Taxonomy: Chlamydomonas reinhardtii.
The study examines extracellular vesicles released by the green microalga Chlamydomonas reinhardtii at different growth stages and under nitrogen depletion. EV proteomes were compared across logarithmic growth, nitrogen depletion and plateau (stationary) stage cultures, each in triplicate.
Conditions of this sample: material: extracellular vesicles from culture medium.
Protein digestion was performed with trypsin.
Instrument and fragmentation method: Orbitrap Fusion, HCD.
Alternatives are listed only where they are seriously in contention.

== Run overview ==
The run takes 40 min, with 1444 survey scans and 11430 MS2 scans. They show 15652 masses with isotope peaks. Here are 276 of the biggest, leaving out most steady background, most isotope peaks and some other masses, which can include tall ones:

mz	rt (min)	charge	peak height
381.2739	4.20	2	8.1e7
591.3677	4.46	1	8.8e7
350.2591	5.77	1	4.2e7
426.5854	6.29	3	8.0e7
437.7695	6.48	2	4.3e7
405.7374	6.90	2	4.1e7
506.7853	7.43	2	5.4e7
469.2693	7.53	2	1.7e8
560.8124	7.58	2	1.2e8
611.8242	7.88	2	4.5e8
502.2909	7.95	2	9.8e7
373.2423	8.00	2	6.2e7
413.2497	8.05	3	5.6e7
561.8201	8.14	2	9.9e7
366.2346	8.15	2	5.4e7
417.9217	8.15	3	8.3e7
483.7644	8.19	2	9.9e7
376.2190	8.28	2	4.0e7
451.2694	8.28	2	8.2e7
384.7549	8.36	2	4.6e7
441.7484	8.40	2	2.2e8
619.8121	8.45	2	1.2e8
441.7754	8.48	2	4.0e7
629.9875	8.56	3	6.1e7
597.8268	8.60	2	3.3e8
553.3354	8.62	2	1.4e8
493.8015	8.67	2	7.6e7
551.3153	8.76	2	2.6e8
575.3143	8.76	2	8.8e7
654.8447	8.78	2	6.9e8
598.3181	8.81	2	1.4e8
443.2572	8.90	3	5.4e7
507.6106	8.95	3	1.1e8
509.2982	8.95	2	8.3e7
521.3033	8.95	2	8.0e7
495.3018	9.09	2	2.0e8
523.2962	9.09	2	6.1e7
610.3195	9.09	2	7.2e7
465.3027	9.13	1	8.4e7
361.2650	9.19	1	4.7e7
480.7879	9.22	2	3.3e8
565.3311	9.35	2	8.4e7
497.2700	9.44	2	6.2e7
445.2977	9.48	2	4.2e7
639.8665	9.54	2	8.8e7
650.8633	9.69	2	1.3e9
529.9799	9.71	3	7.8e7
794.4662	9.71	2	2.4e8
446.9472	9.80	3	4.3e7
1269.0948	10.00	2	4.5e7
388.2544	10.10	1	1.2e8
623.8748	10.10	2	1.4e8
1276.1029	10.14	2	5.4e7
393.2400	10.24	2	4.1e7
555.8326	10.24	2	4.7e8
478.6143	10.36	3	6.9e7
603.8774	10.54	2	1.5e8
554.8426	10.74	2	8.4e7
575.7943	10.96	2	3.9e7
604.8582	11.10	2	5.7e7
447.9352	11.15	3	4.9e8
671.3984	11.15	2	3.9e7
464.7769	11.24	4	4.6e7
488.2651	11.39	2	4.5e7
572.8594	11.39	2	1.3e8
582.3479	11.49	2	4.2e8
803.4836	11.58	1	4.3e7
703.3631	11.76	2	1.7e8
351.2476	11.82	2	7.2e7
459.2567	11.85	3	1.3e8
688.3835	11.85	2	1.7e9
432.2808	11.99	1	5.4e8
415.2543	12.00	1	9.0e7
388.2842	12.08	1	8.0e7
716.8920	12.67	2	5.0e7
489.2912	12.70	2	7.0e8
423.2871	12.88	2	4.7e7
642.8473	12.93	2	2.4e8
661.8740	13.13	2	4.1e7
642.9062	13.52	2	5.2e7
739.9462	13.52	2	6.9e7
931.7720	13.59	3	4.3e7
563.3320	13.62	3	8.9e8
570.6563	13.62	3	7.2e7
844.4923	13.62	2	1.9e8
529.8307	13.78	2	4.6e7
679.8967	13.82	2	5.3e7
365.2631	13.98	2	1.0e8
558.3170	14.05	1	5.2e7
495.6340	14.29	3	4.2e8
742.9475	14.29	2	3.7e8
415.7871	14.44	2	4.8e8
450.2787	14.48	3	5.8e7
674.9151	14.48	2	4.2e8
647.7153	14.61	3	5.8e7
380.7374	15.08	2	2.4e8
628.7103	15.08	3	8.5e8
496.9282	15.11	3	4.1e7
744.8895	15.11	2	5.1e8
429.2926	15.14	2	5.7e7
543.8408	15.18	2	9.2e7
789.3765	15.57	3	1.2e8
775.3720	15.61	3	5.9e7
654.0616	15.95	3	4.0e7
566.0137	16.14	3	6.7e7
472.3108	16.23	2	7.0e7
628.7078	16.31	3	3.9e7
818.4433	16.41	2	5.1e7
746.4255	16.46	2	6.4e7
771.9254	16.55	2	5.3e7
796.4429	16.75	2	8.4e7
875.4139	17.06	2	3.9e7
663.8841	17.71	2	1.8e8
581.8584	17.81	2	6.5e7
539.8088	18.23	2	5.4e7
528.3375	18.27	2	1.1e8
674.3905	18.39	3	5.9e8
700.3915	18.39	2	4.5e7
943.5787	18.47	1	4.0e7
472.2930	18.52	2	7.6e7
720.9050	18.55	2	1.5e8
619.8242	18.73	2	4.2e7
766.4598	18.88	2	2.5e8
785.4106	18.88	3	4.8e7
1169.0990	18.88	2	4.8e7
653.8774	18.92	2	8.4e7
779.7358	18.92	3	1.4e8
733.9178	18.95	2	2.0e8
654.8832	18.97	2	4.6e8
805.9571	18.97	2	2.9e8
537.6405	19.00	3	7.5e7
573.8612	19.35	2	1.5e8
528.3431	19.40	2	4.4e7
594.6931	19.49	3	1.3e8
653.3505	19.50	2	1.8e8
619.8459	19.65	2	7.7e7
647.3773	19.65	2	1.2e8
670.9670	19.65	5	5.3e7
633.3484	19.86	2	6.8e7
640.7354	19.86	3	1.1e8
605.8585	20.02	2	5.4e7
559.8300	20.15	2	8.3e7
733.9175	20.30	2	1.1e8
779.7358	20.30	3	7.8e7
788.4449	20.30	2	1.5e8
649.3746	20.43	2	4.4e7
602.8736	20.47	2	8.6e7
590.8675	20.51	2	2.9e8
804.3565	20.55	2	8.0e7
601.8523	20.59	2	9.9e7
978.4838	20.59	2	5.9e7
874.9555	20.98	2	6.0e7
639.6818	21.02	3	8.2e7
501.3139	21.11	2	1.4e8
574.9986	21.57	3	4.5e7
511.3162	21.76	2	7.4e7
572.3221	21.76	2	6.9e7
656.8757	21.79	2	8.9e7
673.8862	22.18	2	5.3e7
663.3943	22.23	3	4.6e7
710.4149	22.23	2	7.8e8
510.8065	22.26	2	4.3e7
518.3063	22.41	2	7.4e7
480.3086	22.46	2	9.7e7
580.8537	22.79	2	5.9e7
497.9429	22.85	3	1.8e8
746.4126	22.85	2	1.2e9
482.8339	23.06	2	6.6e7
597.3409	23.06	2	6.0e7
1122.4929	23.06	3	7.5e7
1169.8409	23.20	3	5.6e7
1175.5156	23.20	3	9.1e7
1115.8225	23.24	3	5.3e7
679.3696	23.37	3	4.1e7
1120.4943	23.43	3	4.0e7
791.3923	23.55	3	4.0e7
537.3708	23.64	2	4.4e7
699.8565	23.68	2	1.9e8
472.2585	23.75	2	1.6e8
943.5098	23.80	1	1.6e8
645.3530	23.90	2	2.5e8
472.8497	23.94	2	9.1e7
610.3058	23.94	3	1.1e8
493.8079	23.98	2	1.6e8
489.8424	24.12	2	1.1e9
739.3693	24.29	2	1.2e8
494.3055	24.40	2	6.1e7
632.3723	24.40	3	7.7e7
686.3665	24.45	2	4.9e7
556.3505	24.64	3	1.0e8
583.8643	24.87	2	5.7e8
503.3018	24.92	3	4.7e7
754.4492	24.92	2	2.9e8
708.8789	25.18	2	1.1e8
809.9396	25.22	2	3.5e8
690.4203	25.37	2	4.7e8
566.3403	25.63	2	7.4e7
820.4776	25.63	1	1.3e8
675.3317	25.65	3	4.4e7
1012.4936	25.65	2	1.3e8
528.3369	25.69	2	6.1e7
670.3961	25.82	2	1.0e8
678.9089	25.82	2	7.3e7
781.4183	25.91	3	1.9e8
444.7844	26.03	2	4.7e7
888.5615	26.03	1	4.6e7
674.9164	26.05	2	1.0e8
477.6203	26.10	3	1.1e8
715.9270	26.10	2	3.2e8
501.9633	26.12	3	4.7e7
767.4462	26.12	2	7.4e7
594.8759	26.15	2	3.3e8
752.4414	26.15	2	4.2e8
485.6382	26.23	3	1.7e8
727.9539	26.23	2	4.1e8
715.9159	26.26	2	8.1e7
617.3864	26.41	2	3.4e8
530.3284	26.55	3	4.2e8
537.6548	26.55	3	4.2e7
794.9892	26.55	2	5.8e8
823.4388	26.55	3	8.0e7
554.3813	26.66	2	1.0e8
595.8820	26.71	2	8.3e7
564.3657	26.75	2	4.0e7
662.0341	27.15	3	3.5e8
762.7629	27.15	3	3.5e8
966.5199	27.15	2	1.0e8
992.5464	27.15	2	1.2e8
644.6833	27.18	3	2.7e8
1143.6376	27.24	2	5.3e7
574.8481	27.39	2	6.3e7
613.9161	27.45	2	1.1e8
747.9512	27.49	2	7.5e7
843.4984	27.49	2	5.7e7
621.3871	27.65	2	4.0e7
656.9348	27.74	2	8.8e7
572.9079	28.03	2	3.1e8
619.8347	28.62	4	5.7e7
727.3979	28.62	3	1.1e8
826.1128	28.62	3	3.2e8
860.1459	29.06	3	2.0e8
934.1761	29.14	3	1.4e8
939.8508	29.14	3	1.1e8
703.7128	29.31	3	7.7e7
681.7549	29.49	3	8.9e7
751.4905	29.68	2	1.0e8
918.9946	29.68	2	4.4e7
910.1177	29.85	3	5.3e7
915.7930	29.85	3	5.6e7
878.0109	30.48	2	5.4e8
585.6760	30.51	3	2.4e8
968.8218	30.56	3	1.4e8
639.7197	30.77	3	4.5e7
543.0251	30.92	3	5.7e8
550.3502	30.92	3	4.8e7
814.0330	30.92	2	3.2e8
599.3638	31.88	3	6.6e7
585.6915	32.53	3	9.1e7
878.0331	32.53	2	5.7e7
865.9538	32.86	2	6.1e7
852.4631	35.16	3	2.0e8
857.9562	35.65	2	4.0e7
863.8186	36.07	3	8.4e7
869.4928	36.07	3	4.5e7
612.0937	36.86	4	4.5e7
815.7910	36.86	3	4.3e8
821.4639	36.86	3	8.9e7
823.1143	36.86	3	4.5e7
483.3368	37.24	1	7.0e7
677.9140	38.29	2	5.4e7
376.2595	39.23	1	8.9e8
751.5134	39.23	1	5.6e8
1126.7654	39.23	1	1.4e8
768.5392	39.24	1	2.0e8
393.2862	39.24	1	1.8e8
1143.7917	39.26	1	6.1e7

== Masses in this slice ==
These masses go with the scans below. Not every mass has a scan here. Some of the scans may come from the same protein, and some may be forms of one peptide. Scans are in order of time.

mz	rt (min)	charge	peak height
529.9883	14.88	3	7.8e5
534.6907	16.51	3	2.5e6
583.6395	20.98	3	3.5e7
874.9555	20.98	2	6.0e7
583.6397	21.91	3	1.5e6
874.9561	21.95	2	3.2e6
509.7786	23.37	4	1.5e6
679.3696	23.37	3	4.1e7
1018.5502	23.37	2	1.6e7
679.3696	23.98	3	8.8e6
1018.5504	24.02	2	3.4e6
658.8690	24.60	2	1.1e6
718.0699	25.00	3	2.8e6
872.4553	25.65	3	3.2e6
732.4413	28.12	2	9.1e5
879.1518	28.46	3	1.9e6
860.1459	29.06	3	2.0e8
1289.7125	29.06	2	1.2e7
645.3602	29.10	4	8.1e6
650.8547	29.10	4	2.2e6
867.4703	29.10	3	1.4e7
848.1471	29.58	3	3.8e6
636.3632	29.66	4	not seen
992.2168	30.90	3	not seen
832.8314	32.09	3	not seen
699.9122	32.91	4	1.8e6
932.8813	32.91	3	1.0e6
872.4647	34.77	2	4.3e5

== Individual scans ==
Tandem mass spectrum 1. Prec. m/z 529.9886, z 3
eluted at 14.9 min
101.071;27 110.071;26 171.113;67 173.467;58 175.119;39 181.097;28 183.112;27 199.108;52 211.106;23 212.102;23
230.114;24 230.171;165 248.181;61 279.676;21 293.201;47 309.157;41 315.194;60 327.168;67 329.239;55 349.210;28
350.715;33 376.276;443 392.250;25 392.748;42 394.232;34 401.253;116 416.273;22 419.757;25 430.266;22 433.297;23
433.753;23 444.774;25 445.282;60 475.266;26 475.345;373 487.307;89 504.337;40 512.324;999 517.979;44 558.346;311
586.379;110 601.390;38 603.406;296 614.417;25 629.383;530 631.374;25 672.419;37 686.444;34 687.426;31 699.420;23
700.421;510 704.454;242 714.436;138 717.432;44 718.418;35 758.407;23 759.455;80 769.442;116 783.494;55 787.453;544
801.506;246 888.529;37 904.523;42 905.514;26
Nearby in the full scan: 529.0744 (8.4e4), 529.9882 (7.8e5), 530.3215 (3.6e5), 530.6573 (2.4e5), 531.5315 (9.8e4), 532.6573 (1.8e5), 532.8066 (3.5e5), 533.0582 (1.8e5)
Peptide call: [+229.1629]-VSAAAASPTQVK[+229.1629] (confidence 0.99)
Annotated peaks: 376.276 y1 | 475.345 y2 | 603.406 y3 | 704.454 y4 | 801.506 y5 | 401.253 y5++ | 888.529 y6 | 444.774 y6++ | 329.239 b1 | 416.273 b2 | 487.307 b3 | 558.346 b4 | 629.383 b5 | 700.421 b6 | 787.453 b7 | 586.379 y3-NH3 | 686.444 y4-H2O | 687.426 y4-NH3 | 783.494 y5-H2O | 392.250 y5-H2O++ | 392.748 y5-NH3++ | 769.442 b7-H2O | 601.390 a5 | 759.455 a7 | 171.113 int(PT-CO) | 181.097 int(PT-H2O) | 199.108 int(PT) | 212.102 int(TQ-H2O) | 230.114 int(TQ) | 309.157 int(PTQ-H2O) | 327.168 int(PTQ) | 101.071 Q immonium | 230.171 intact tag

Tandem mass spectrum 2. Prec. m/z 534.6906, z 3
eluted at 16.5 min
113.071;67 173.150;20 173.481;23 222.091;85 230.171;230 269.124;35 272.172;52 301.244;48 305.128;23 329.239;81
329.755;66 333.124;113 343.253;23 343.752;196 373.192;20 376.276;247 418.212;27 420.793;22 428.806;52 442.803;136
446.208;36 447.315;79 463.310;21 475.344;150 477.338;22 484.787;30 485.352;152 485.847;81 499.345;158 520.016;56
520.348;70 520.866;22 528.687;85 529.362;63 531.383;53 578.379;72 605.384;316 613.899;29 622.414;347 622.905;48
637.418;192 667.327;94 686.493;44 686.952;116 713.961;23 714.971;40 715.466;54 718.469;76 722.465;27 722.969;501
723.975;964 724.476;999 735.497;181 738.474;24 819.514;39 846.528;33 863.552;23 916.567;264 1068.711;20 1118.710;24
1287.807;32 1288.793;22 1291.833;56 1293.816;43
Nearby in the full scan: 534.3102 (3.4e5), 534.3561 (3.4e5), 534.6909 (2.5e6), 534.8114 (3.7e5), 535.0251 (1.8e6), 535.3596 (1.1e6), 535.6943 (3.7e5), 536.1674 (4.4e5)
Peptide call: [+229.1629]-VK[+229.1629]PTIASAK[+229.1629] (confidence 0.99)
Annotated peaks: 376.276 y1 | 447.315 y2 | 605.384 y4 | 718.469 y5 | 819.514 y6 | 916.567 y7 | 637.418 y8++ | 329.239 b1 | 686.493 b2 | 343.752 b2++ | 442.803 b4++ | 499.345 b5++ | 1068.711 b6 | 578.379 b7++ | 613.899 b8++ | 301.244 a1 | 528.687 p-H2O+++ | 230.171 intact tag

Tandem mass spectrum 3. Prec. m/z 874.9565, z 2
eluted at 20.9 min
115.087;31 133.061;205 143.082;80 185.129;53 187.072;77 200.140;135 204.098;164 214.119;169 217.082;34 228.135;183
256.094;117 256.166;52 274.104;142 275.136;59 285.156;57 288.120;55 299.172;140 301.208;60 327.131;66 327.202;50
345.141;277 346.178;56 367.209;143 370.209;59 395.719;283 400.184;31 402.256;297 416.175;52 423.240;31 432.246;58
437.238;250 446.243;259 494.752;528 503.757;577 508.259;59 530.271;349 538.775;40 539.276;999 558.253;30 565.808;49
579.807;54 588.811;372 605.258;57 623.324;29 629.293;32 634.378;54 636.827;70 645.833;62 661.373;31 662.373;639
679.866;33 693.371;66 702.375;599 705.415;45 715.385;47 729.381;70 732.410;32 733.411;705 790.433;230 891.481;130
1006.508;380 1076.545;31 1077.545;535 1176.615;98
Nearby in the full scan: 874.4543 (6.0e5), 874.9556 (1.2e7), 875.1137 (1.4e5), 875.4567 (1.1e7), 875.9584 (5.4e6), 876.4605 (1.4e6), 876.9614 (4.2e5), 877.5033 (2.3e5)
Peptide call: [+229.1629]-ATPYAGTDAVNIAAAN (confidence 0.99)
Annotated peaks: 133.061 y1 | 204.098 y2 | 275.136 y3 | 301.208 b1 | 402.256 b2 | 662.373 b4 | 733.411 b5 | 790.433 b6 | 891.481 b7 | 1006.508 b8 | 1077.545 b9 | 1176.615 b10 | 187.072 y2-NH3 | 634.378 a4 | 705.415 a5 | 214.119 int(AAA) | 256.094 int(GTD-H2O) | 256.166 int(IAA) | 274.104 int(GTD) | 285.156 int(AVN) | 288.120 int(TDA) | 299.172 int(NIA) | 327.202 int(VNI) | 345.141 int(AGTD) | 370.209 int(NIAA) | 400.184 int(DAVN) | 605.258 int(PYAGTD)

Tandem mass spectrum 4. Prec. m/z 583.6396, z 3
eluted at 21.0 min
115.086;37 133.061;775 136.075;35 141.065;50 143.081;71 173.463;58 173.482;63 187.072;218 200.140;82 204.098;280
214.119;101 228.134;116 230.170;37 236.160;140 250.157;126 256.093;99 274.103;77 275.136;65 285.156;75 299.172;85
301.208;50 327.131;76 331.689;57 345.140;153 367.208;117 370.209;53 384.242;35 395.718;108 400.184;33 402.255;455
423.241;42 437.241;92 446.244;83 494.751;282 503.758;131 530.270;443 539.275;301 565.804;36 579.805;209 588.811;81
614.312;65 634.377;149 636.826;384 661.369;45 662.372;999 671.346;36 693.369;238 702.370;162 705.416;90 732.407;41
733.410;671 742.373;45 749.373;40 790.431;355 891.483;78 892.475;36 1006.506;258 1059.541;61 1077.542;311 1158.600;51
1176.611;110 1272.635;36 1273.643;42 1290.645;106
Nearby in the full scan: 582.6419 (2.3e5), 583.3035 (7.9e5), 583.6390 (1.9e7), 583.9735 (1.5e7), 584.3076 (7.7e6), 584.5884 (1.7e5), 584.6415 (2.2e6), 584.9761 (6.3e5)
Same neutral mass as scan 3, at another charge and at about the same time. The peaks in common include scan 3's b6, b7, b8, b9, b10, y1, y2 and y3.
Peptide call: [+229.1629]-ATPYAGTDAVNIAAAN (confidence 0.99)
Annotated peaks: 133.061 y1 | 204.098 y2 | 275.136 y3 | 301.208 b1 | 402.255 b2 | 662.372 b4 | 733.410 b5 | 790.431 b6 | 891.483 b7 | 1006.506 b8 | 1077.542 b9 | 1176.611 b10 | 1290.645 b11 | 187.072 y2-NH3 | 384.242 b2-H2O | 1059.541 b9-H2O | 1158.600 b10-H2O | 1272.635 b11-H2O | 634.377 a4 | 705.416 a5 | 115.086 int(AA-CO) | 143.081 int(AA) | 200.140 int(NI-CO) | 214.119 int(VN) | 228.134 int(NI) | 256.093 int(GTD-H2O) | 274.103 int(GTD) | 285.156 int(AVN) | 299.172 int(NIA) | 345.140 int(AGTD) | 370.209 int(NIAA) | 400.184 int(DAVN) | 136.075 Y immonium | 230.170 intact tag | 1273.643 b11-H2O 13C

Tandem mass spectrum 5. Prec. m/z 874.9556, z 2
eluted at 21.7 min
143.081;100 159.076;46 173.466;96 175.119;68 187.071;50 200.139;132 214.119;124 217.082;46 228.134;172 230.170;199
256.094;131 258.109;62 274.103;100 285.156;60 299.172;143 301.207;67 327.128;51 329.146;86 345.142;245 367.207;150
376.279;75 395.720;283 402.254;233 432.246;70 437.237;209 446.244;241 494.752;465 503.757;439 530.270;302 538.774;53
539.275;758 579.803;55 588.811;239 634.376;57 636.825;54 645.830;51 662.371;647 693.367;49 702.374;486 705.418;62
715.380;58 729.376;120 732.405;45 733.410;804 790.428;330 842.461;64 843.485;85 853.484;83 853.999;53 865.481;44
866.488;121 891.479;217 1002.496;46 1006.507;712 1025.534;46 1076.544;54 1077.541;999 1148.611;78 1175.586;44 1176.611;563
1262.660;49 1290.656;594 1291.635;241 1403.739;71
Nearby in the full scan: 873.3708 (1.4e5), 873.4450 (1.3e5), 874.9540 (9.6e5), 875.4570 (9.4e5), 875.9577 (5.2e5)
The same neutral mass as scan 4, in a different charge state. The peaks in common include that scan's b4, b5, b6, b7, b8, b9, b10 and b11.
Peptide call: [+229.1629]-ATPYAGTDAVNIAAAN (confidence 0.99)
Annotated peaks: 301.207 b1 | 402.254 b2 | 662.371 b4 | 733.410 b5 | 790.428 b6 | 891.479 b7 | 1006.507 b8 | 1077.541 b9 | 1176.611 b10 | 1290.656 b11 | 1403.739 b12 | 187.071 y2-NH3 | 258.109 y3-NH3 | 329.146 y4-NH3 | 634.376 a4 | 705.418 a5 | 1148.611 a10 | 1262.660 a11 | 143.081 int(AA) | 159.076 int(GT) | 200.139 int(NI-CO) | 214.119 int(VN) | 217.082 int(TD) | 228.134 int(NI) | 256.094 int(GTD-H2O) | 274.103 int(GTD) | 285.156 int(AVN) | 299.172 int(NIA) | 345.142 int(AGTD) | 230.170 intact tag

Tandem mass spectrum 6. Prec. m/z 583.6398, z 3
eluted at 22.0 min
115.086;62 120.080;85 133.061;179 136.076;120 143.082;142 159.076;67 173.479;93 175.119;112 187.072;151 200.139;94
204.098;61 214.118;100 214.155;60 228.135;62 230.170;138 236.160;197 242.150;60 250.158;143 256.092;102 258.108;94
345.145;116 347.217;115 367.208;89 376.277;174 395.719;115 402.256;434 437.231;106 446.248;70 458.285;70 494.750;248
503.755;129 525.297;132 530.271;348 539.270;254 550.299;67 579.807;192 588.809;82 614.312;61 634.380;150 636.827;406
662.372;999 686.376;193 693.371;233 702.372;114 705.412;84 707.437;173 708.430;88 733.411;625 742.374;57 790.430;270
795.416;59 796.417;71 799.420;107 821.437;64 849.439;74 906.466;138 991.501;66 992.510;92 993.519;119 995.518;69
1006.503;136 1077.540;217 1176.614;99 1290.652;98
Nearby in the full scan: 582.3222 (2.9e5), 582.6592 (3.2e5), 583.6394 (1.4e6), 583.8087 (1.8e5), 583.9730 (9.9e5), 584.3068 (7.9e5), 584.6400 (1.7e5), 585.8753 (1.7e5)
The same precursor as scan 4. Recurring here: scan 4's b5, b6, b8, b9, b10, b11, y1 and y2.
Peptide call: [+229.1629]-ATPYAGTDAVNIAAAN (confidence 0.99)
Annotated peaks: 133.061 y1 | 204.098 y2 | 402.256 b2 | 662.372 b4 | 733.411 b5 | 790.430 b6 | 1006.503 b8 | 1077.540 b9 | 1176.614 b10 | 1290.652 b11 | 187.072 y2-NH3 | 258.108 y3-NH3 | 634.380 a4 | 705.412 a5 | 214.118 int(AAA) | 136.076 Y immonium | 230.170 intact tag

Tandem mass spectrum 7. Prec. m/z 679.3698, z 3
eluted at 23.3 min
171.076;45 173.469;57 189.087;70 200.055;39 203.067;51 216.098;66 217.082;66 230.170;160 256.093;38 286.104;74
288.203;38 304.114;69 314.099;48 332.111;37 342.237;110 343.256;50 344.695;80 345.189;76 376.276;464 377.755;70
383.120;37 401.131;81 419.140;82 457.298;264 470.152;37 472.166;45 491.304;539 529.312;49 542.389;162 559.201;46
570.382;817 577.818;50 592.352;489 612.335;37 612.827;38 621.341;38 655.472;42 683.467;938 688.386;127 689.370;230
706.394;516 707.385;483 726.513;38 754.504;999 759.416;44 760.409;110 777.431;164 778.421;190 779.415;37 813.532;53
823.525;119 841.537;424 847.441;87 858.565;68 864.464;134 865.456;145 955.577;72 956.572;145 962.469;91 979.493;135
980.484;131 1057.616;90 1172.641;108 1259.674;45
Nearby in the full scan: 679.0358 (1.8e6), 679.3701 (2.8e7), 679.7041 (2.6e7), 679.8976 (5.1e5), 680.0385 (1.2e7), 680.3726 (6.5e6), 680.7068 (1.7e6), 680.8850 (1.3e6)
Peptide call: [+229.1629]-INILASN[+0.9840]TDSANTDK[+229.1629] (confidence 0.90)
Annotated peaks: 376.276 y1 | 491.304 y2 | 592.352 y3 | 706.394 y4 | 777.431 y5 | 864.464 y6 | 979.493 y7 | 343.256 b1 | 457.298 b2 | 570.382 b3 | 683.467 b4 | 754.504 b5 | 841.537 b6 | 956.572 b7 | 1057.616 b8 | 1172.641 b9 | 1259.674 b10 | 688.386 y4-H2O | 689.370 y4-NH3 | 344.695 y4-H2O++ | 345.189 y4-NH3++ | 759.416 y5-H2O | 760.409 y5-NH3 | 962.469 y7-NH3 | 823.525 b6-H2O | 542.389 a3 | 655.472 a4 | 726.513 a5 | 189.087 int(N[+0.9840]T-CO) | 203.067 int(SN[+0.9840]) | 216.098 int(NT) | 217.082 int(N[+0.9840]T) | 286.104 int(SN[+0.9840]T-H2O) | 304.114 int(SN[+0.9840]T) | 314.099 int(N[+0.9840]TD-H2O) | 332.111 int(N[+0.9840]TD) | 419.140 int(SN[+0.9840]TD) | 230.170 intact tag

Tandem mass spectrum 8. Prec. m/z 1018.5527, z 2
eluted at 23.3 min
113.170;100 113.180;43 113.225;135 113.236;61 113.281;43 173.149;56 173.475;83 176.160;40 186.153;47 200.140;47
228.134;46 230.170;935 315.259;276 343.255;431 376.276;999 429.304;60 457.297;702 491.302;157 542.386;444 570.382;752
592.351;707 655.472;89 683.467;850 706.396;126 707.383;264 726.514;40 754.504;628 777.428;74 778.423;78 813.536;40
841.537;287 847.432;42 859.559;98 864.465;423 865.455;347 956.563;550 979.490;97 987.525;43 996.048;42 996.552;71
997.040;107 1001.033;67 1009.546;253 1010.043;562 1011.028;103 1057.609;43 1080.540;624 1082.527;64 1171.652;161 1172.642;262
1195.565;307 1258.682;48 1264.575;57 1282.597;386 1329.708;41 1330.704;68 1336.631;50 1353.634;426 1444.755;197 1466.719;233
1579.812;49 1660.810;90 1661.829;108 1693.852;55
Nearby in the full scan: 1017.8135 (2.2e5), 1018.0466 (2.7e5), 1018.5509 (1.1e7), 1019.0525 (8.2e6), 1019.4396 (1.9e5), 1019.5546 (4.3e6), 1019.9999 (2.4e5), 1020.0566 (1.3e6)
Same neutral mass as scan 7, in a different charge state and at about the same time. The peaks in common include that scan's b9, y1, y2, y3, y4, y5, y6 and y7.
Peptide call: [+229.1629]-INILASN[+0.9840]TDSANTDK[+229.1629] (confidence 0.99)
Annotated peaks: 376.276 y1 | 491.302 y2 | 592.351 y3 | 706.396 y4 | 777.428 y5 | 864.465 y6 | 979.490 y7 | 1080.540 y8 | 1195.565 y9 | 1282.597 y10 | 1353.634 y11 | 1466.719 y12 | 1579.812 y13 | 1693.852 y14 | 847.432 y14++ | 343.255 b1 | 457.297 b2 | 570.382 b3 | 683.467 b4 | 754.504 b5 | 841.537 b6 | 956.563 b7 | 1057.609 b8 | 1172.642 b9 | 1330.704 b11 | 1444.755 b12 | 315.259 a1 | 429.304 a2 | 542.386 a3 | 655.472 a4 | 813.536 a6 | 1009.546 p-H2O++ | 1010.043 p-NH3++ | 200.140 int(NI-CO) | 228.134 int(NI) | 230.170 intact tag

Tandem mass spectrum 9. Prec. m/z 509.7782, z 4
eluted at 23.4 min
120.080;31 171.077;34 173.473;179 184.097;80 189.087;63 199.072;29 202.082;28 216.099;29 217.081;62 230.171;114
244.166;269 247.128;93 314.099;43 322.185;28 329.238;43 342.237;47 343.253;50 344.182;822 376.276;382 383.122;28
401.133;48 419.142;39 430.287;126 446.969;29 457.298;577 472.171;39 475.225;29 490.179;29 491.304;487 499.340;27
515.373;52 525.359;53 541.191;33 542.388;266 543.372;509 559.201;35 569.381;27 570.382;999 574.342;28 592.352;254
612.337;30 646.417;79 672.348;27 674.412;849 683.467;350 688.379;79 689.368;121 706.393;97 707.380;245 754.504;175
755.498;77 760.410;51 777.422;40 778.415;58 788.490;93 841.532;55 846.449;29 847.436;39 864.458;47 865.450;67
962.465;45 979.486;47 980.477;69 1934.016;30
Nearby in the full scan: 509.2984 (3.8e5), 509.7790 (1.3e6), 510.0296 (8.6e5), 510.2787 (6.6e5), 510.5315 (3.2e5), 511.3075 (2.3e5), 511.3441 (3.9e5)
Same neutral mass as scan 7, at another charge and at about the same time. A modification may sit on another residue here, which would move the fragments between the two sites. Recurring here: scan 7's b2, b3, b4, b5, b6, y1, y2 and y3.
Peptide call: [+229.1629]-INILASNTDSAN[+0.9840]TDK[+229.1629] (confidence 0.80) or [+229.1629]-INILASN[+0.9840]TDSANTDK[+229.1629] (confidence 0.10)
Annotated peaks, taking the likeliest candidate: 376.276 y1 | 491.304 y2 | 592.352 y3 | 707.380 y4 | 778.415 y5 | 865.450 y6 | 980.477 y7 | 343.253 b1 | 457.298 b2 | 570.382 b3 | 683.467 b4 | 754.504 b5 | 841.532 b6 | 574.342 y3-H2O | 689.368 y4-H2O | 760.410 y5-H2O | 962.465 y7-H2O | 542.388 a3 | 189.087 int(TD-CO) | 199.072 int(TD-H2O) | 202.082 int(SN) | 216.099 int(NT) | 217.081 int(TD) | 230.171 intact tag

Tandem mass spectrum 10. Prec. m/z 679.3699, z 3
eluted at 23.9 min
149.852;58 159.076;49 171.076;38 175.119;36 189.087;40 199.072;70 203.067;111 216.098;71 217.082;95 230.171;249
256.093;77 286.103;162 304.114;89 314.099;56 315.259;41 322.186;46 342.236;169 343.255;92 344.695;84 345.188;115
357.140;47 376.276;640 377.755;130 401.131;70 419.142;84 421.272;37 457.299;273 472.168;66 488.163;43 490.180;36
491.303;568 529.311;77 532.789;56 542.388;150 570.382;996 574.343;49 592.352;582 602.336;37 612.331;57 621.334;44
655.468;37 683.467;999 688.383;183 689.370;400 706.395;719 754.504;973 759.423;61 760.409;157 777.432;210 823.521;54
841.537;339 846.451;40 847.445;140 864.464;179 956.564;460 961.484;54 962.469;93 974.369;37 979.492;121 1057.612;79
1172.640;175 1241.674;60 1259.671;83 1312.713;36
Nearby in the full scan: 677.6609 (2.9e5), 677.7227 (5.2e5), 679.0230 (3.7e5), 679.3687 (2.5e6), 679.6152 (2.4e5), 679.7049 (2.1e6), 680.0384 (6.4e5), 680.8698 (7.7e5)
Same precursor as scan 7. The peaks in common include scan 7's b10, y1, y2, y3, y4, y5, y6 and y7.
Peptide call: [+229.1629]-INILASN[+0.9840]TDSANTDK[+229.1629] (confidence 0.99)
Annotated peaks: 376.276 y1 | 491.303 y2 | 592.352 y3 | 706.395 y4 | 777.432 y5 | 864.464 y6 | 979.492 y7 | 343.255 b1 | 457.299 b2 | 570.382 b3 | 683.467 b4 | 754.504 b5 | 841.537 b6 | 956.564 b7 | 1057.612 b8 | 1172.640 b9 | 1259.671 b10 | 574.343 y3-H2O | 688.383 y4-H2O | 689.370 y4-NH3 | 344.695 y4-H2O++ | 345.188 y4-NH3++ | 759.423 y5-H2O | 760.409 y5-NH3 | 846.451 y6-H2O | 847.445 y6-NH3 | 961.484 y7-H2O | 962.469 y7-NH3 | 823.521 b6-H2O | 315.259 a1 | 542.388 a3 | 655.468 a4 | 159.076 int(AS) | 189.087 int(N[+0.9840]T-CO) | 199.072 int(N[+0.9840]T-H2O) | 203.067 int(SN[+0.9840]) | 216.098 int(NT) | 217.082 int(N[+0.9840]T) | 286.103 int(SN[+0.9840]T-H2O) | 304.114 int(SN[+0.9840]T) | 419.142 int(SN[+0.9840]TD) | 230.171 intact tag

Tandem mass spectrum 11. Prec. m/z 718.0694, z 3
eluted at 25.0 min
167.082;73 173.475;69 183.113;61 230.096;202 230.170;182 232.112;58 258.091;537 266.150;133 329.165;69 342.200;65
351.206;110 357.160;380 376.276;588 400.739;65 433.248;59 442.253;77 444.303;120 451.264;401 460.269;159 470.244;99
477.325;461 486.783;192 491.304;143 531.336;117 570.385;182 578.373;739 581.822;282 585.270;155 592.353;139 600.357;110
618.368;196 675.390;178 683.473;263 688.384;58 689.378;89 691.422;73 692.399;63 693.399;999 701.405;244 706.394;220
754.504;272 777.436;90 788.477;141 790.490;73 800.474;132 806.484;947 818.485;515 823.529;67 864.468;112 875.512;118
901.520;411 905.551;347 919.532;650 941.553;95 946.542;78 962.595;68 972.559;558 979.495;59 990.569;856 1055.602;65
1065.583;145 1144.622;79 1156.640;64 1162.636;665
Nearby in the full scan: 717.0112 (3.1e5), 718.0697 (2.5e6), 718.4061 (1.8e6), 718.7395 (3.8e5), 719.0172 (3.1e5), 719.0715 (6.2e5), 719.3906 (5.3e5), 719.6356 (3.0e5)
Peptide call: [+229.1629]-TISSTVTAPC[+57.0215]VLDTTK[+229.1629] (confidence 0.99)
Annotated peaks: 376.276 y1 | 477.325 y2 | 578.373 y3 | 693.399 y4 | 806.484 y5 | 905.551 y6 | 1065.583 y7 | 1162.636 y8 | 581.822 y8++ | 444.303 b2 | 531.336 b3 | 618.368 b4 | 818.485 b6 | 919.532 b7 | 990.569 b8 | 675.390 y4-H2O | 788.477 y5-H2O | 1144.622 y8-H2O | 600.357 b4-H2O | 701.405 b5-H2O | 800.474 b6-H2O | 901.520 b7-H2O | 972.559 b8-H2O | 790.490 a6 | 230.096 int(PC[+57.0215]-CO) | 258.091 int(PC[+57.0215]) | 357.160 int(PC[+57.0215]V) | 470.244 int(PC[+57.0215]VL) | 585.270 int(PC[+57.0215]VLD) | 230.170 intact tag

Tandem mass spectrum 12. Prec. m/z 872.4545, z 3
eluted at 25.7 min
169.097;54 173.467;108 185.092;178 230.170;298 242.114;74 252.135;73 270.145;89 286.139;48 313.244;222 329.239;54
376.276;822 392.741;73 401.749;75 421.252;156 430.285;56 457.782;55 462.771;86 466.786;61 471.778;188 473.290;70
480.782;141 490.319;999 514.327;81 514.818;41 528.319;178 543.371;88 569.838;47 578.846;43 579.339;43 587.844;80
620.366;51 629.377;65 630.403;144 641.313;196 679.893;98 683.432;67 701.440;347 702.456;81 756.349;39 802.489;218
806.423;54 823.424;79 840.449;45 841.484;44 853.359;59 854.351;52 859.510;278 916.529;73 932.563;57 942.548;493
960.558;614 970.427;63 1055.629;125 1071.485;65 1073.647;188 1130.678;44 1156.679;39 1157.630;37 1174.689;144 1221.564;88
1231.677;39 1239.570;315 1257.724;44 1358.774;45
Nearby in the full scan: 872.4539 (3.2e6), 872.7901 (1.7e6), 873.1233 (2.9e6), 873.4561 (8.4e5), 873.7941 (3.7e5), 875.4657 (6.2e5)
Peptide call: [+229.1629]-VTLSATGTITTTPATVDDC[+47.9847]NK[+229.1629] (confidence 0.90)
Annotated peaks: 376.276 y1 | 490.319 y2 | 641.313 y3 | 970.427 y6 | 1071.485 y7 | 1239.570 y9 | 329.239 b1 | 430.285 b2 | 543.371 b3 | 630.403 b4 | 701.440 b5 | 802.489 b6 | 859.510 b7 | 960.558 b8 | 1073.647 b9 | 1174.689 b10 | 473.290 y2-NH3 | 853.359 y5-H2O | 1221.564 y9-H2O | 683.432 b5-H2O | 942.548 b8-H2O | 1055.629 b9-H2O | 1156.679 b10-H2O | 1257.724 b11-H2O | 1358.774 b12-H2O | 932.563 a8 | 169.097 int(PA) | 252.135 int(TPA-H2O) | 270.145 int(TPA) | 230.170 intact tag

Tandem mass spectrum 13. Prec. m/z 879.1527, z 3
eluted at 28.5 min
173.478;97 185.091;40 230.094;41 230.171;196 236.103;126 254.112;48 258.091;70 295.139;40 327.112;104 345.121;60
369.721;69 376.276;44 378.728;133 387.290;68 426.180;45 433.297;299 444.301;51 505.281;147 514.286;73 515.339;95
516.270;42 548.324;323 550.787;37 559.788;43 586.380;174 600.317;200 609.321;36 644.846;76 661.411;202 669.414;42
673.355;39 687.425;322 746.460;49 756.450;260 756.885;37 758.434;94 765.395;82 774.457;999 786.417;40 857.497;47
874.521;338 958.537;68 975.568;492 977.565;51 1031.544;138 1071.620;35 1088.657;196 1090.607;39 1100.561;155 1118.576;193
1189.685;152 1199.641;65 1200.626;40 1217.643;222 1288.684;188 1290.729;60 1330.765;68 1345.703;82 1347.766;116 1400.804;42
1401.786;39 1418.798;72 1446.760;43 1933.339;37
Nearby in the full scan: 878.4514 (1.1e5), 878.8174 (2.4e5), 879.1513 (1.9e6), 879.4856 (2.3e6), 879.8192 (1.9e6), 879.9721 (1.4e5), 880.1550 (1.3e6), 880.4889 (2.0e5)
Peptide call: [+229.1629]-TLAATSPC[+57.0215]SVAGTTLTVNLD[+57.0215]K[+229.1629] (confidence 0.90)
Annotated peaks: 376.276 y1 | 548.324 y2 | 661.411 y3 | 874.521 y5 | 975.568 y6 | 1088.657 y7 | 1189.685 y8 | 1290.729 y9 | 1347.766 y10 | 1418.798 y11 | 444.301 b2 | 515.339 b3 | 586.380 b4 | 687.425 b5 | 774.457 b6 | 1031.544 b8 | 1118.576 b9 | 1217.643 b10 | 1288.684 b11 | 1345.703 b12 | 1446.760 b13 | 758.434 y4-NH3 | 857.497 y5-NH3 | 958.537 y6-NH3 | 1071.620 y7-NH3 | 1330.765 y10-NH3 | 1400.804 y11-H2O | 1401.786 y11-NH3 | 669.414 b5-H2O | 756.450 b6-H2O | 1100.561 b9-H2O | 1199.641 b10-H2O | 746.460 a6 | 185.091 int(SP) | 230.094 int(PC[+57.0215]-CO) | 258.091 int(PC[+57.0215]) | 327.112 int(SPC[+57.0215]-H2O) | 345.121 int(SPC[+57.0215]) | 230.171 intact tag

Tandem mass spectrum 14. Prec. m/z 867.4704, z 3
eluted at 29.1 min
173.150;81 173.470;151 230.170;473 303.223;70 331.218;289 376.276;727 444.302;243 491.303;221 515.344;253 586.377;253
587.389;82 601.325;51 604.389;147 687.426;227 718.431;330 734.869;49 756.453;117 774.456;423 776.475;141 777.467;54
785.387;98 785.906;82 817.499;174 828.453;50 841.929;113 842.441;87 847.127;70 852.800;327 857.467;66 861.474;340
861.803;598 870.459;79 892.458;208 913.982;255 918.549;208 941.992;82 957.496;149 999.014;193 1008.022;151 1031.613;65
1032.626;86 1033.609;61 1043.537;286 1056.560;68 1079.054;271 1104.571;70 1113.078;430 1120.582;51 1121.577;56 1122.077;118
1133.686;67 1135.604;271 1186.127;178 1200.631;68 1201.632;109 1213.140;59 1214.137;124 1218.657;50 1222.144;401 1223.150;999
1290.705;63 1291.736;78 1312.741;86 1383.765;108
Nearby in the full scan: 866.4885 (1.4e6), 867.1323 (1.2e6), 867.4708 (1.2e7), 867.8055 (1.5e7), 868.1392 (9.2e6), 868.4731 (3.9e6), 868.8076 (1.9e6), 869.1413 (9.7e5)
Peptide call: none found

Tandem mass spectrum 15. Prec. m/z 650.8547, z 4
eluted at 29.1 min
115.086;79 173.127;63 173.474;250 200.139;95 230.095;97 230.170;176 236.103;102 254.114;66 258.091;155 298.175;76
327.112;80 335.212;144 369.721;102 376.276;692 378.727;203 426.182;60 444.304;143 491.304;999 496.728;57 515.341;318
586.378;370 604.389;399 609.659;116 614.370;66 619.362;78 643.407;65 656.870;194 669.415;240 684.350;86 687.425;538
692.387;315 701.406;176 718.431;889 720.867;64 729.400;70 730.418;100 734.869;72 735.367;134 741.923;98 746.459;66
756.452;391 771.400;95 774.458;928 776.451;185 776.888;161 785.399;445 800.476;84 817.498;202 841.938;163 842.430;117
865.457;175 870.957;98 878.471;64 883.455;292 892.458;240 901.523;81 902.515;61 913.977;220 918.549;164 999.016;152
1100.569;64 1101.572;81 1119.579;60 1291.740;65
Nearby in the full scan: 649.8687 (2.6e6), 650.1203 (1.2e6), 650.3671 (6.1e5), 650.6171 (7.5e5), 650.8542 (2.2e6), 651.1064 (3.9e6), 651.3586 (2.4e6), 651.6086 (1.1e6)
Peptide call: not identified

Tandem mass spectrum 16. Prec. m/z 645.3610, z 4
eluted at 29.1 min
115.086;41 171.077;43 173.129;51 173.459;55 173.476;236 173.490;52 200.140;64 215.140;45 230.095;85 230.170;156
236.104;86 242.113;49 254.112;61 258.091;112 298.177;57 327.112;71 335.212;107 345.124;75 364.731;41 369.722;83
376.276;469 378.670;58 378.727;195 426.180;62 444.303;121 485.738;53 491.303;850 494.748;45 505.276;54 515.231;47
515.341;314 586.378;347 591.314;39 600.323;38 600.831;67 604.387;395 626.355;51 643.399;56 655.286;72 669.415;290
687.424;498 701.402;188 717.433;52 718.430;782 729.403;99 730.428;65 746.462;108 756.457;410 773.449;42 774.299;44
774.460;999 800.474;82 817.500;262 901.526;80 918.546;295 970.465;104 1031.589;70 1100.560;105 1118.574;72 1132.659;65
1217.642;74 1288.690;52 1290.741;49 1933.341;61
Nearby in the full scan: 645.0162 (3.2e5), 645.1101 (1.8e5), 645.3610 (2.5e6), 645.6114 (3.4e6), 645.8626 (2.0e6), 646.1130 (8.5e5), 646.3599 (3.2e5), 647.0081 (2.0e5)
Against scan 13, the neutral mass is about 57.02 Da lighter. The peaks in common include scan 13's b3, b4, b5, b6, b9, b10, b11 and y1. Shifted by that mass: scan 13's y2 to 491.303, y3 to 604.387, y5 to 817.500, y6 to 918.546, y10 to 1290.741.
Peptide call: [+229.1629]-TLAATSPC[+57.0215]SVAGTTLTVNLDK[+229.1629] (confidence 0.99)
Annotated peaks: 376.276 y1 | 491.303 y2 | 604.387 y3 | 718.430 y4 | 817.500 y5 | 918.546 y6 | 1290.741 y10 | 444.303 b2 | 515.341 b3 | 586.378 b4 | 687.424 b5 | 774.460 b6 | 1118.574 b9 | 1217.642 b10 | 1288.690 b11 | 701.402 y4-NH3 | 800.474 y5-NH3 | 901.526 y6-NH3 | 669.415 b5-H2O | 1100.560 b9-H2O | 746.462 a6 | 215.140 int(TL) | 230.095 int(PC[+57.0215]-CO) | 258.091 int(PC[+57.0215]) | 327.112 int(SPC[+57.0215]-H2O) | 345.124 int(SPC[+57.0215]) | 515.231 int(PC[+57.0215]SVA) | 230.170 intact tag

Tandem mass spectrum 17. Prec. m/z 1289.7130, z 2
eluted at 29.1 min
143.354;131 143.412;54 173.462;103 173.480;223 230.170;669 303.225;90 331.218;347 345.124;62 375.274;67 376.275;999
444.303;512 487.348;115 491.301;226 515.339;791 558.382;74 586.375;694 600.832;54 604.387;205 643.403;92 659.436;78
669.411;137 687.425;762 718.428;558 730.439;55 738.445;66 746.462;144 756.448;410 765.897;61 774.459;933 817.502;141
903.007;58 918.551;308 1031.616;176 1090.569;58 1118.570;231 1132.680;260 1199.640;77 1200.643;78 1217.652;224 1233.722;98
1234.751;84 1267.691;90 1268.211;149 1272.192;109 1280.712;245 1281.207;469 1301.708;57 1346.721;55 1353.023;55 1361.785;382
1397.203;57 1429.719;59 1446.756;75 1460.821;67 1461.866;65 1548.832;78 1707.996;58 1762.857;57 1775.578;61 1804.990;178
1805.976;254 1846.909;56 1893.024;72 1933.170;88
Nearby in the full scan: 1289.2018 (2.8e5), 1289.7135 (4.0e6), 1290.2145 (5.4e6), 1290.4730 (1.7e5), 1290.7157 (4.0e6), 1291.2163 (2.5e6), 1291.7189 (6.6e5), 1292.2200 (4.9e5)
The same neutral mass as scan 16, at another charge and at about the same time. The peaks in common include that scan's b9, b10, y1, y2, y3, y4, y5 and y6.
Peptide call: [+229.1629]-TLAATSPC[+57.0215]SVAGTTLTVNLDK[+229.1629] (confidence 0.99)
Annotated peaks: 376.275 y1 | 491.301 y2 | 604.387 y3 | 718.428 y4 | 817.502 y5 | 918.551 y6 | 1031.616 y7 | 1132.680 y8 | 1233.722 y9 | 1361.785 y11 | 1804.990 y15 | 331.218 b1 | 444.303 b2 | 515.339 b3 | 586.375 b4 | 687.425 b5 | 774.459 b6 | 1118.570 b9 | 1217.652 b10 | 1446.756 b13 | 669.411 b5-H2O | 756.448 b6-H2O | 1199.640 b10-H2O | 303.225 a1 | 487.348 a3 | 558.382 a4 | 746.462 a6 | 1280.712 p-H2O++ | 1281.207 p-NH3++ | 345.124 int(SPC[+57.0215]) | 230.170 intact tag | 1200.643 b10-H2O 13C

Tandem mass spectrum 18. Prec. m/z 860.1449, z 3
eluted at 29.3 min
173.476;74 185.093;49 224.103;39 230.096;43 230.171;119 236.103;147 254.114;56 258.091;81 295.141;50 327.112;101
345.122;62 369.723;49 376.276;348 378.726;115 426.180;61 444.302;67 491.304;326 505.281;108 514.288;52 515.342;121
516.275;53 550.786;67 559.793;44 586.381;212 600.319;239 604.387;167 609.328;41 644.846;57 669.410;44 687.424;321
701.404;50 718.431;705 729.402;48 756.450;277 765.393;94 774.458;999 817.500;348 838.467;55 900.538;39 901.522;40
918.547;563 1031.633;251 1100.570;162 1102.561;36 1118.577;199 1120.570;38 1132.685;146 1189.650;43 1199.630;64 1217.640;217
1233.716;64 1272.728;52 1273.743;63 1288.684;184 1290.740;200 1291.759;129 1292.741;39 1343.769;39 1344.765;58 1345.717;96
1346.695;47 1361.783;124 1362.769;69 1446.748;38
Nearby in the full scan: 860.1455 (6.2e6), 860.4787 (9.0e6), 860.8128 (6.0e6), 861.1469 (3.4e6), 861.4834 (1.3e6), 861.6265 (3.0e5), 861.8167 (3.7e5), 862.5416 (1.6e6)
The same neutral mass as scan 17, in a different charge state and at about the same time. Recurring here: scan 17's y3, y4, y5, y6, y7, y8, y9 and y11.
Peptide call: [+229.1629]-TLAATSPC[+57.0215]SVAGTTLTVNLDK[+229.1629] (confidence 0.99)
Annotated peaks: 376.276 y1 | 491.304 y2 | 604.387 y3 | 718.431 y4 | 817.500 y5 | 918.547 y6 | 1031.633 y7 | 1132.685 y8 | 1233.716 y9 | 1290.740 y10 | 1361.783 y11 | 444.302 b2 | 515.342 b3 | 586.381 b4 | 687.424 b5 | 774.458 b6 | 1118.577 b9 | 1217.640 b10 | 1288.684 b11 | 1446.748 b13 | 701.404 y4-NH3 | 900.538 y6-H2O | 901.522 y6-NH3 | 1272.728 y10-H2O | 1343.769 y11-H2O | 1344.765 y11-NH3 | 669.410 b5-H2O | 756.450 b6-H2O | 1100.570 b9-H2O | 1199.630 b10-H2O | 1189.650 a10 | 185.093 int(SP) | 230.096 int(PC[+57.0215]-CO) | 258.091 int(PC[+57.0215]) | 327.112 int(SPC[+57.0215]-H2O) | 345.122 int(SPC[+57.0215]) | 230.171 intact tag

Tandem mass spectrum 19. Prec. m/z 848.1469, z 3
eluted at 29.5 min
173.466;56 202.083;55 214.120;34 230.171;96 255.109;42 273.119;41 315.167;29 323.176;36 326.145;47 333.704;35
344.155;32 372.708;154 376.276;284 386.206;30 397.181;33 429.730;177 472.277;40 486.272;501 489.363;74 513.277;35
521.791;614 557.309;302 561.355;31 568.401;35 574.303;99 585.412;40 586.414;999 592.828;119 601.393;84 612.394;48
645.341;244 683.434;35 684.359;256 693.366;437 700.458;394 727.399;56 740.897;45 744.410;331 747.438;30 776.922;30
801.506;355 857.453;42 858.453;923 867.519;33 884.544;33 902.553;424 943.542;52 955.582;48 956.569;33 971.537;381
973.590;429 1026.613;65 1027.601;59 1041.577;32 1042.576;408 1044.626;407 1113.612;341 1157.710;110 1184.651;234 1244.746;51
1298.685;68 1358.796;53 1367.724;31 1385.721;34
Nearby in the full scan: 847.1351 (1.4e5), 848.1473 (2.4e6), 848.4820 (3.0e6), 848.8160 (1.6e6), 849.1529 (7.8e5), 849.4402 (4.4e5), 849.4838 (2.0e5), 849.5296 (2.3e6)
Peptide call: [+229.1629]-AGTDAVNIAAANSLAATTNPLK[+229.1629] (confidence 0.99)
Annotated peaks: 376.276 y1 | 489.363 y2 | 586.414 y3 | 700.458 y4 | 801.506 y5 | 902.553 y6 | 973.590 y7 | 1044.626 y8 | 1157.710 y9 | 1244.746 y10 | 1358.796 y11 | 574.303 b4 | 645.341 b5 | 744.410 b6 | 858.453 b7 | 971.537 b8 | 1042.576 b9 | 1113.612 b10 | 1184.651 b11 | 1298.685 b12 | 1385.721 b13 | 568.401 y3-H2O | 683.434 y4-NH3 | 884.544 y6-H2O | 955.582 y7-H2O | 956.569 y7-NH3 | 1026.613 y8-H2O | 1027.601 y8-NH3 | 1367.724 b13-H2O | 943.542 a8 | 202.083 int(NS) | 214.120 int(VN) | 255.109 int(ANS-H2O) | 273.119 int(ANS) | 315.167 int(NSL) | 344.155 int(AANS) | 386.206 int(ANSL) | 230.171 intact tag

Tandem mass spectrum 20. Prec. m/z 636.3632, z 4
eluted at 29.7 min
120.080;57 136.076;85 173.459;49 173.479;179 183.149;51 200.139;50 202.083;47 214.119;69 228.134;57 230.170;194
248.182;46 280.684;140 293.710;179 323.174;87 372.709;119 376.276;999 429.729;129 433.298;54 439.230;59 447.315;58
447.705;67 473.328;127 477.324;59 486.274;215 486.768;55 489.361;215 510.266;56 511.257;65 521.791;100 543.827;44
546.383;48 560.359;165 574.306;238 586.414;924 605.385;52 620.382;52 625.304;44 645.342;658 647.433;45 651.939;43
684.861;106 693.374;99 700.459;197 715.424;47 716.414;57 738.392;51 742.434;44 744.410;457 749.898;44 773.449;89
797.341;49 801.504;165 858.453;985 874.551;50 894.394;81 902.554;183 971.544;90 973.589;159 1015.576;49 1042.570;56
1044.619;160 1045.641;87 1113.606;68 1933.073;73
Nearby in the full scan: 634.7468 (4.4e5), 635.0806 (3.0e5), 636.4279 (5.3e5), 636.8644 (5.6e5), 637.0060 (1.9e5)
Same neutral mass as scan 19, at another charge and at about the same time. Recurring here: scan 19's y1, y2, y3, y4, y5, y6, y7 and y8.
Peptide call: [+229.1629]-AGTDAVNIAAANSLAATTNPLK[+229.1629] (confidence 0.99)
Annotated peaks: 376.276 y1 | 489.361 y2 | 586.414 y3 | 293.710 y3++ | 700.459 y4 | 801.504 y5 | 902.554 y6 | 973.589 y7 | 1044.619 y8 | 574.306 b4 | 645.342 b5 | 744.410 b6 | 858.453 b7 | 971.544 b8 | 1042.570 b9 | 1113.606 b10 | 716.414 a6 | 200.139 int(NI-CO) | 202.083 int(NS) | 214.119 int(VN) | 228.134 int(NI) | 230.170 intact tag

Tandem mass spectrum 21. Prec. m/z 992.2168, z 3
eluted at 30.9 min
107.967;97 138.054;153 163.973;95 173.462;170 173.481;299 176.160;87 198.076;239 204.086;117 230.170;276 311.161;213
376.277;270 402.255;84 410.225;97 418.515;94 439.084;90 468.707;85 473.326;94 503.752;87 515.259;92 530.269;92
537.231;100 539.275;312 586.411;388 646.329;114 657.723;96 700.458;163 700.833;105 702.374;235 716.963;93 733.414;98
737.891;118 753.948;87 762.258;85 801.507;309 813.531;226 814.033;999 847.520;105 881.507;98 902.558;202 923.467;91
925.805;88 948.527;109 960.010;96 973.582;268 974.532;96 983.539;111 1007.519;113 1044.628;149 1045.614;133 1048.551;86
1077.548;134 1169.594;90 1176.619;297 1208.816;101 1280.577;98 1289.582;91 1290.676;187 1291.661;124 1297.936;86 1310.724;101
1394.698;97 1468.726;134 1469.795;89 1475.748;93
Compared with scan 20, the neutral mass is about 432.20 Da heavier. Recurring here: that scan's y1, y3, y4, y5, y6, y7 and y8. Moved by the same mass: scan 20's b5 to 1077.548 (b9 here), b6 to 1176.619 (b10 here), b7 to 1290.676 (b11 here).
Peptide call: [+229.1629]-ATPYAGTDAVNIAAANSLAATTNPLK[+229.1629] (confidence 0.90)
Annotated peaks: 376.277 y1 | 586.411 y3 | 700.458 y4 | 801.507 y5 | 902.558 y6 | 973.582 y7 | 1044.628 y8 | 402.255 b2 | 733.414 b5 | 1077.548 b9 | 1176.619 b10 | 1290.676 b11 | 230.170 intact tag

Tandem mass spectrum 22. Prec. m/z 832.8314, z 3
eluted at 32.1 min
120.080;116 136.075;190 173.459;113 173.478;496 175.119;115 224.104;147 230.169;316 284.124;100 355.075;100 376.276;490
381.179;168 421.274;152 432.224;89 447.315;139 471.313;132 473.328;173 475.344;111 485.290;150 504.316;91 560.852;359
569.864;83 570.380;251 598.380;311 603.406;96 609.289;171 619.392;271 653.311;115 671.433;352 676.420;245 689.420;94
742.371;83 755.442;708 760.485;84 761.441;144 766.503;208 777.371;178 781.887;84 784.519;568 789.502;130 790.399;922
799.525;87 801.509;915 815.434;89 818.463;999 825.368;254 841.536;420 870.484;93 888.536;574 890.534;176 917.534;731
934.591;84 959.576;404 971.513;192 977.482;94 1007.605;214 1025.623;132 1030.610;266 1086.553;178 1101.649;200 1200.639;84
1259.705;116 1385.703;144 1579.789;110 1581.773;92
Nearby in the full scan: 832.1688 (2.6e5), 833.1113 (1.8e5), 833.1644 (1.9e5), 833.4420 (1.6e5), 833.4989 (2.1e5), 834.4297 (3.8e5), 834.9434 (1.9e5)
Against scan 1, the neutral mass is about 908.53 Da heavier. The peaks in common include that scan's y1, y2, y3, y5 and y6.
Peptide call: [+229.1629]-AAVVTIGPSIVSAAAASPTQVK[+229.1629] (confidence 0.99)
Annotated peaks: 376.276 y1 | 475.344 y2 | 603.406 y3 | 801.509 y5 | 888.536 y6 | 959.576 y7 | 1030.610 y8 | 1101.649 y9 | 1259.705 y11 | 471.313 b3 | 570.380 b4 | 671.433 b5 | 784.519 b6 | 841.536 b7 | 1025.623 b9 | 766.503 b6-H2O | 1007.605 b9-H2O | 230.169 intact tag

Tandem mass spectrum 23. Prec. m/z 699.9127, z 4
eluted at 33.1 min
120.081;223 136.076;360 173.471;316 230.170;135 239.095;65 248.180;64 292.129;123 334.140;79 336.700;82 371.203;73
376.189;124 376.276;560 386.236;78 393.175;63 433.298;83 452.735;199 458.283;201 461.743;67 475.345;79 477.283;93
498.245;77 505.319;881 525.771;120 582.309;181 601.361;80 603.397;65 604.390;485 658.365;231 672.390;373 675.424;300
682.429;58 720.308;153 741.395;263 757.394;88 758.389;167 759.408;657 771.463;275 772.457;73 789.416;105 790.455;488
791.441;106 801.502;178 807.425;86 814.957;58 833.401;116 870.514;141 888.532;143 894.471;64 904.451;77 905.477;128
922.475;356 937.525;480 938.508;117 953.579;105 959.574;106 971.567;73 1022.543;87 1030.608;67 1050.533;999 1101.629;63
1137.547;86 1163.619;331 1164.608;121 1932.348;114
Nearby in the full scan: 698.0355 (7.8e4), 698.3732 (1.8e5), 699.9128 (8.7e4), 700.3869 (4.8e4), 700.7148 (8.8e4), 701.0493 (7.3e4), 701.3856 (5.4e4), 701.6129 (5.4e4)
Relative to scan 22, this peptide measures about 300.15 Da heavier. Recurring here: scan 22's y1, y2, y3, y5, y6, y7, y8 and y9. Shifted by that mass: scan 22's b3 to 771.463 (b7 here), b4 to 870.514 (b8 here), b5 to 971.567 (b9 here).
Peptide call: [+229.1629]-AAASAAVVTIGPSIVSAAAASPTQVK[+229.1629] (confidence 0.99)
Annotated peaks: 376.276 y1 | 475.345 y2 | 603.397 y3 | 801.502 y5 | 888.532 y6 | 959.574 y7 | 1030.608 y8 | 1101.629 y9 | 601.361 b5 | 672.390 b6 | 771.463 b7 | 870.514 b8 | 971.567 b9 | 953.579 b9-H2O | 230.170 intact tag

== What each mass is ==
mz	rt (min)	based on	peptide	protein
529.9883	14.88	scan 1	[+229.1629]-VSAAAASPTQVK[+229.1629]	Uncharacterized protein (A0A2K3DCH9)
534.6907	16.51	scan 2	[+229.1629]-VK[+229.1629]PTIASAK[+229.1629]	Uncharacterized protein (A0A2K3DCH9)
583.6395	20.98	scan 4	[+229.1629]-ATPYAGTDAVNIAAAN	Uncharacterized protein (A0A2K3DCH9)
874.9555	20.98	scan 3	[+229.1629]-ATPYAGTDAVNIAAAN	Uncharacterized protein (A0A2K3DCH9)
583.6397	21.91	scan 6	[+229.1629]-ATPYAGTDAVNIAAAN	Uncharacterized protein (A0A2K3DCH9)
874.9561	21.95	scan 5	[+229.1629]-ATPYAGTDAVNIAAAN	Uncharacterized protein (A0A2K3DCH9)
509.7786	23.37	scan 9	[+229.1629]-INILASNTDSAN[+0.9840]TDK[+229.1629] (site uncertain)	Uncharacterized protein (A0A2K3DCH9)
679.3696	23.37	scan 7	[+229.1629]-INILASN[+0.9840]TDSANTDK[+229.1629]	Uncharacterized protein (A0A2K3DCH9)
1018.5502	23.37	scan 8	[+229.1629]-INILASN[+0.9840]TDSANTDK[+229.1629]	Uncharacterized protein (A0A2K3DCH9)
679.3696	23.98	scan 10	[+229.1629]-INILASN[+0.9840]TDSANTDK[+229.1629]	Uncharacterized protein (A0A2K3DCH9)
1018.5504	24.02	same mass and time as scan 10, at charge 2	[+229.1629]-INILASN[+0.9840]TDSANTDK[+229.1629]	Uncharacterized protein (A0A2K3DCH9)
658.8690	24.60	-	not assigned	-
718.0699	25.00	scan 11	[+229.1629]-TISSTVTAPC[+57.0215]VLDTTK[+229.1629]	Uncharacterized protein (A0A2K3DCH9)
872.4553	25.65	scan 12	[+229.1629]-VTLSATGTITTTPATVDDC[+47.9847]NK[+229.1629]	Uncharacterized protein (A0A2K3DCH9)
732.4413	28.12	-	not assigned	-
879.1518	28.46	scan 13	[+229.1629]-TLAATSPC[+57.0215]SVAGTTLTVNLD[+57.0215]K[+229.1629]	Uncharacterized protein (A0A2K3DCH9)
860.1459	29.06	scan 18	[+229.1629]-TLAATSPC[+57.0215]SVAGTTLTVNLDK[+229.1629]	Uncharacterized protein (A0A2K3DCH9)
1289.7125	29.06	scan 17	[+229.1629]-TLAATSPC[+57.0215]SVAGTTLTVNLDK[+229.1629]	Uncharacterized protein (A0A2K3DCH9)
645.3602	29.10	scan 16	[+229.1629]-TLAATSPC[+57.0215]SVAGTTLTVNLDK[+229.1629]	Uncharacterized protein (A0A2K3DCH9)
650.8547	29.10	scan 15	not assigned	-
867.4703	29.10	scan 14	not assigned	-
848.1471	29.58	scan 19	[+229.1629]-AGTDAVNIAAANSLAATTNPLK[+229.1629]	Uncharacterized protein (A0A2K3DCH9)
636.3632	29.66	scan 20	[+229.1629]-AGTDAVNIAAANSLAATTNPLK[+229.1629]	Uncharacterized protein (A0A2K3DCH9)
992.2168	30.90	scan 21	[+229.1629]-ATPYAGTDAVNIAAANSLAATTNPLK[+229.1629]	Uncharacterized protein (A0A2K3DCH9)
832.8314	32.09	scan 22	[+229.1629]-AAVVTIGPSIVSAAAASPTQVK[+229.1629]	Uncharacterized protein (A0A2K3DCH9)
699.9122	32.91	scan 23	[+229.1629]-AAASAAVVTIGPSIVSAAAASPTQVK[+229.1629]	Uncharacterized protein (A0A2K3DCH9)
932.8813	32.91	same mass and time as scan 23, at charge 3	[+229.1629]-AAASAAVVTIGPSIVSAAAASPTQVK[+229.1629]	Uncharacterized protein (A0A2K3DCH9)
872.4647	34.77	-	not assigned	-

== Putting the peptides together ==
- Scans 1, 2, 3, 4, 5, 6, 7, 8, 9, 10, 11, 12, 13, 16, 17, 18, 19, 20, 21, 22 and 23: 11 peptides of Uncharacterized protein (CHLRE_09g392867v5, A0A2K3DCH9). These scans cover residues 2979-3025, 3034-3080, 3141-3156, 3202-3210 and 3292-3306 of its 4389 residues.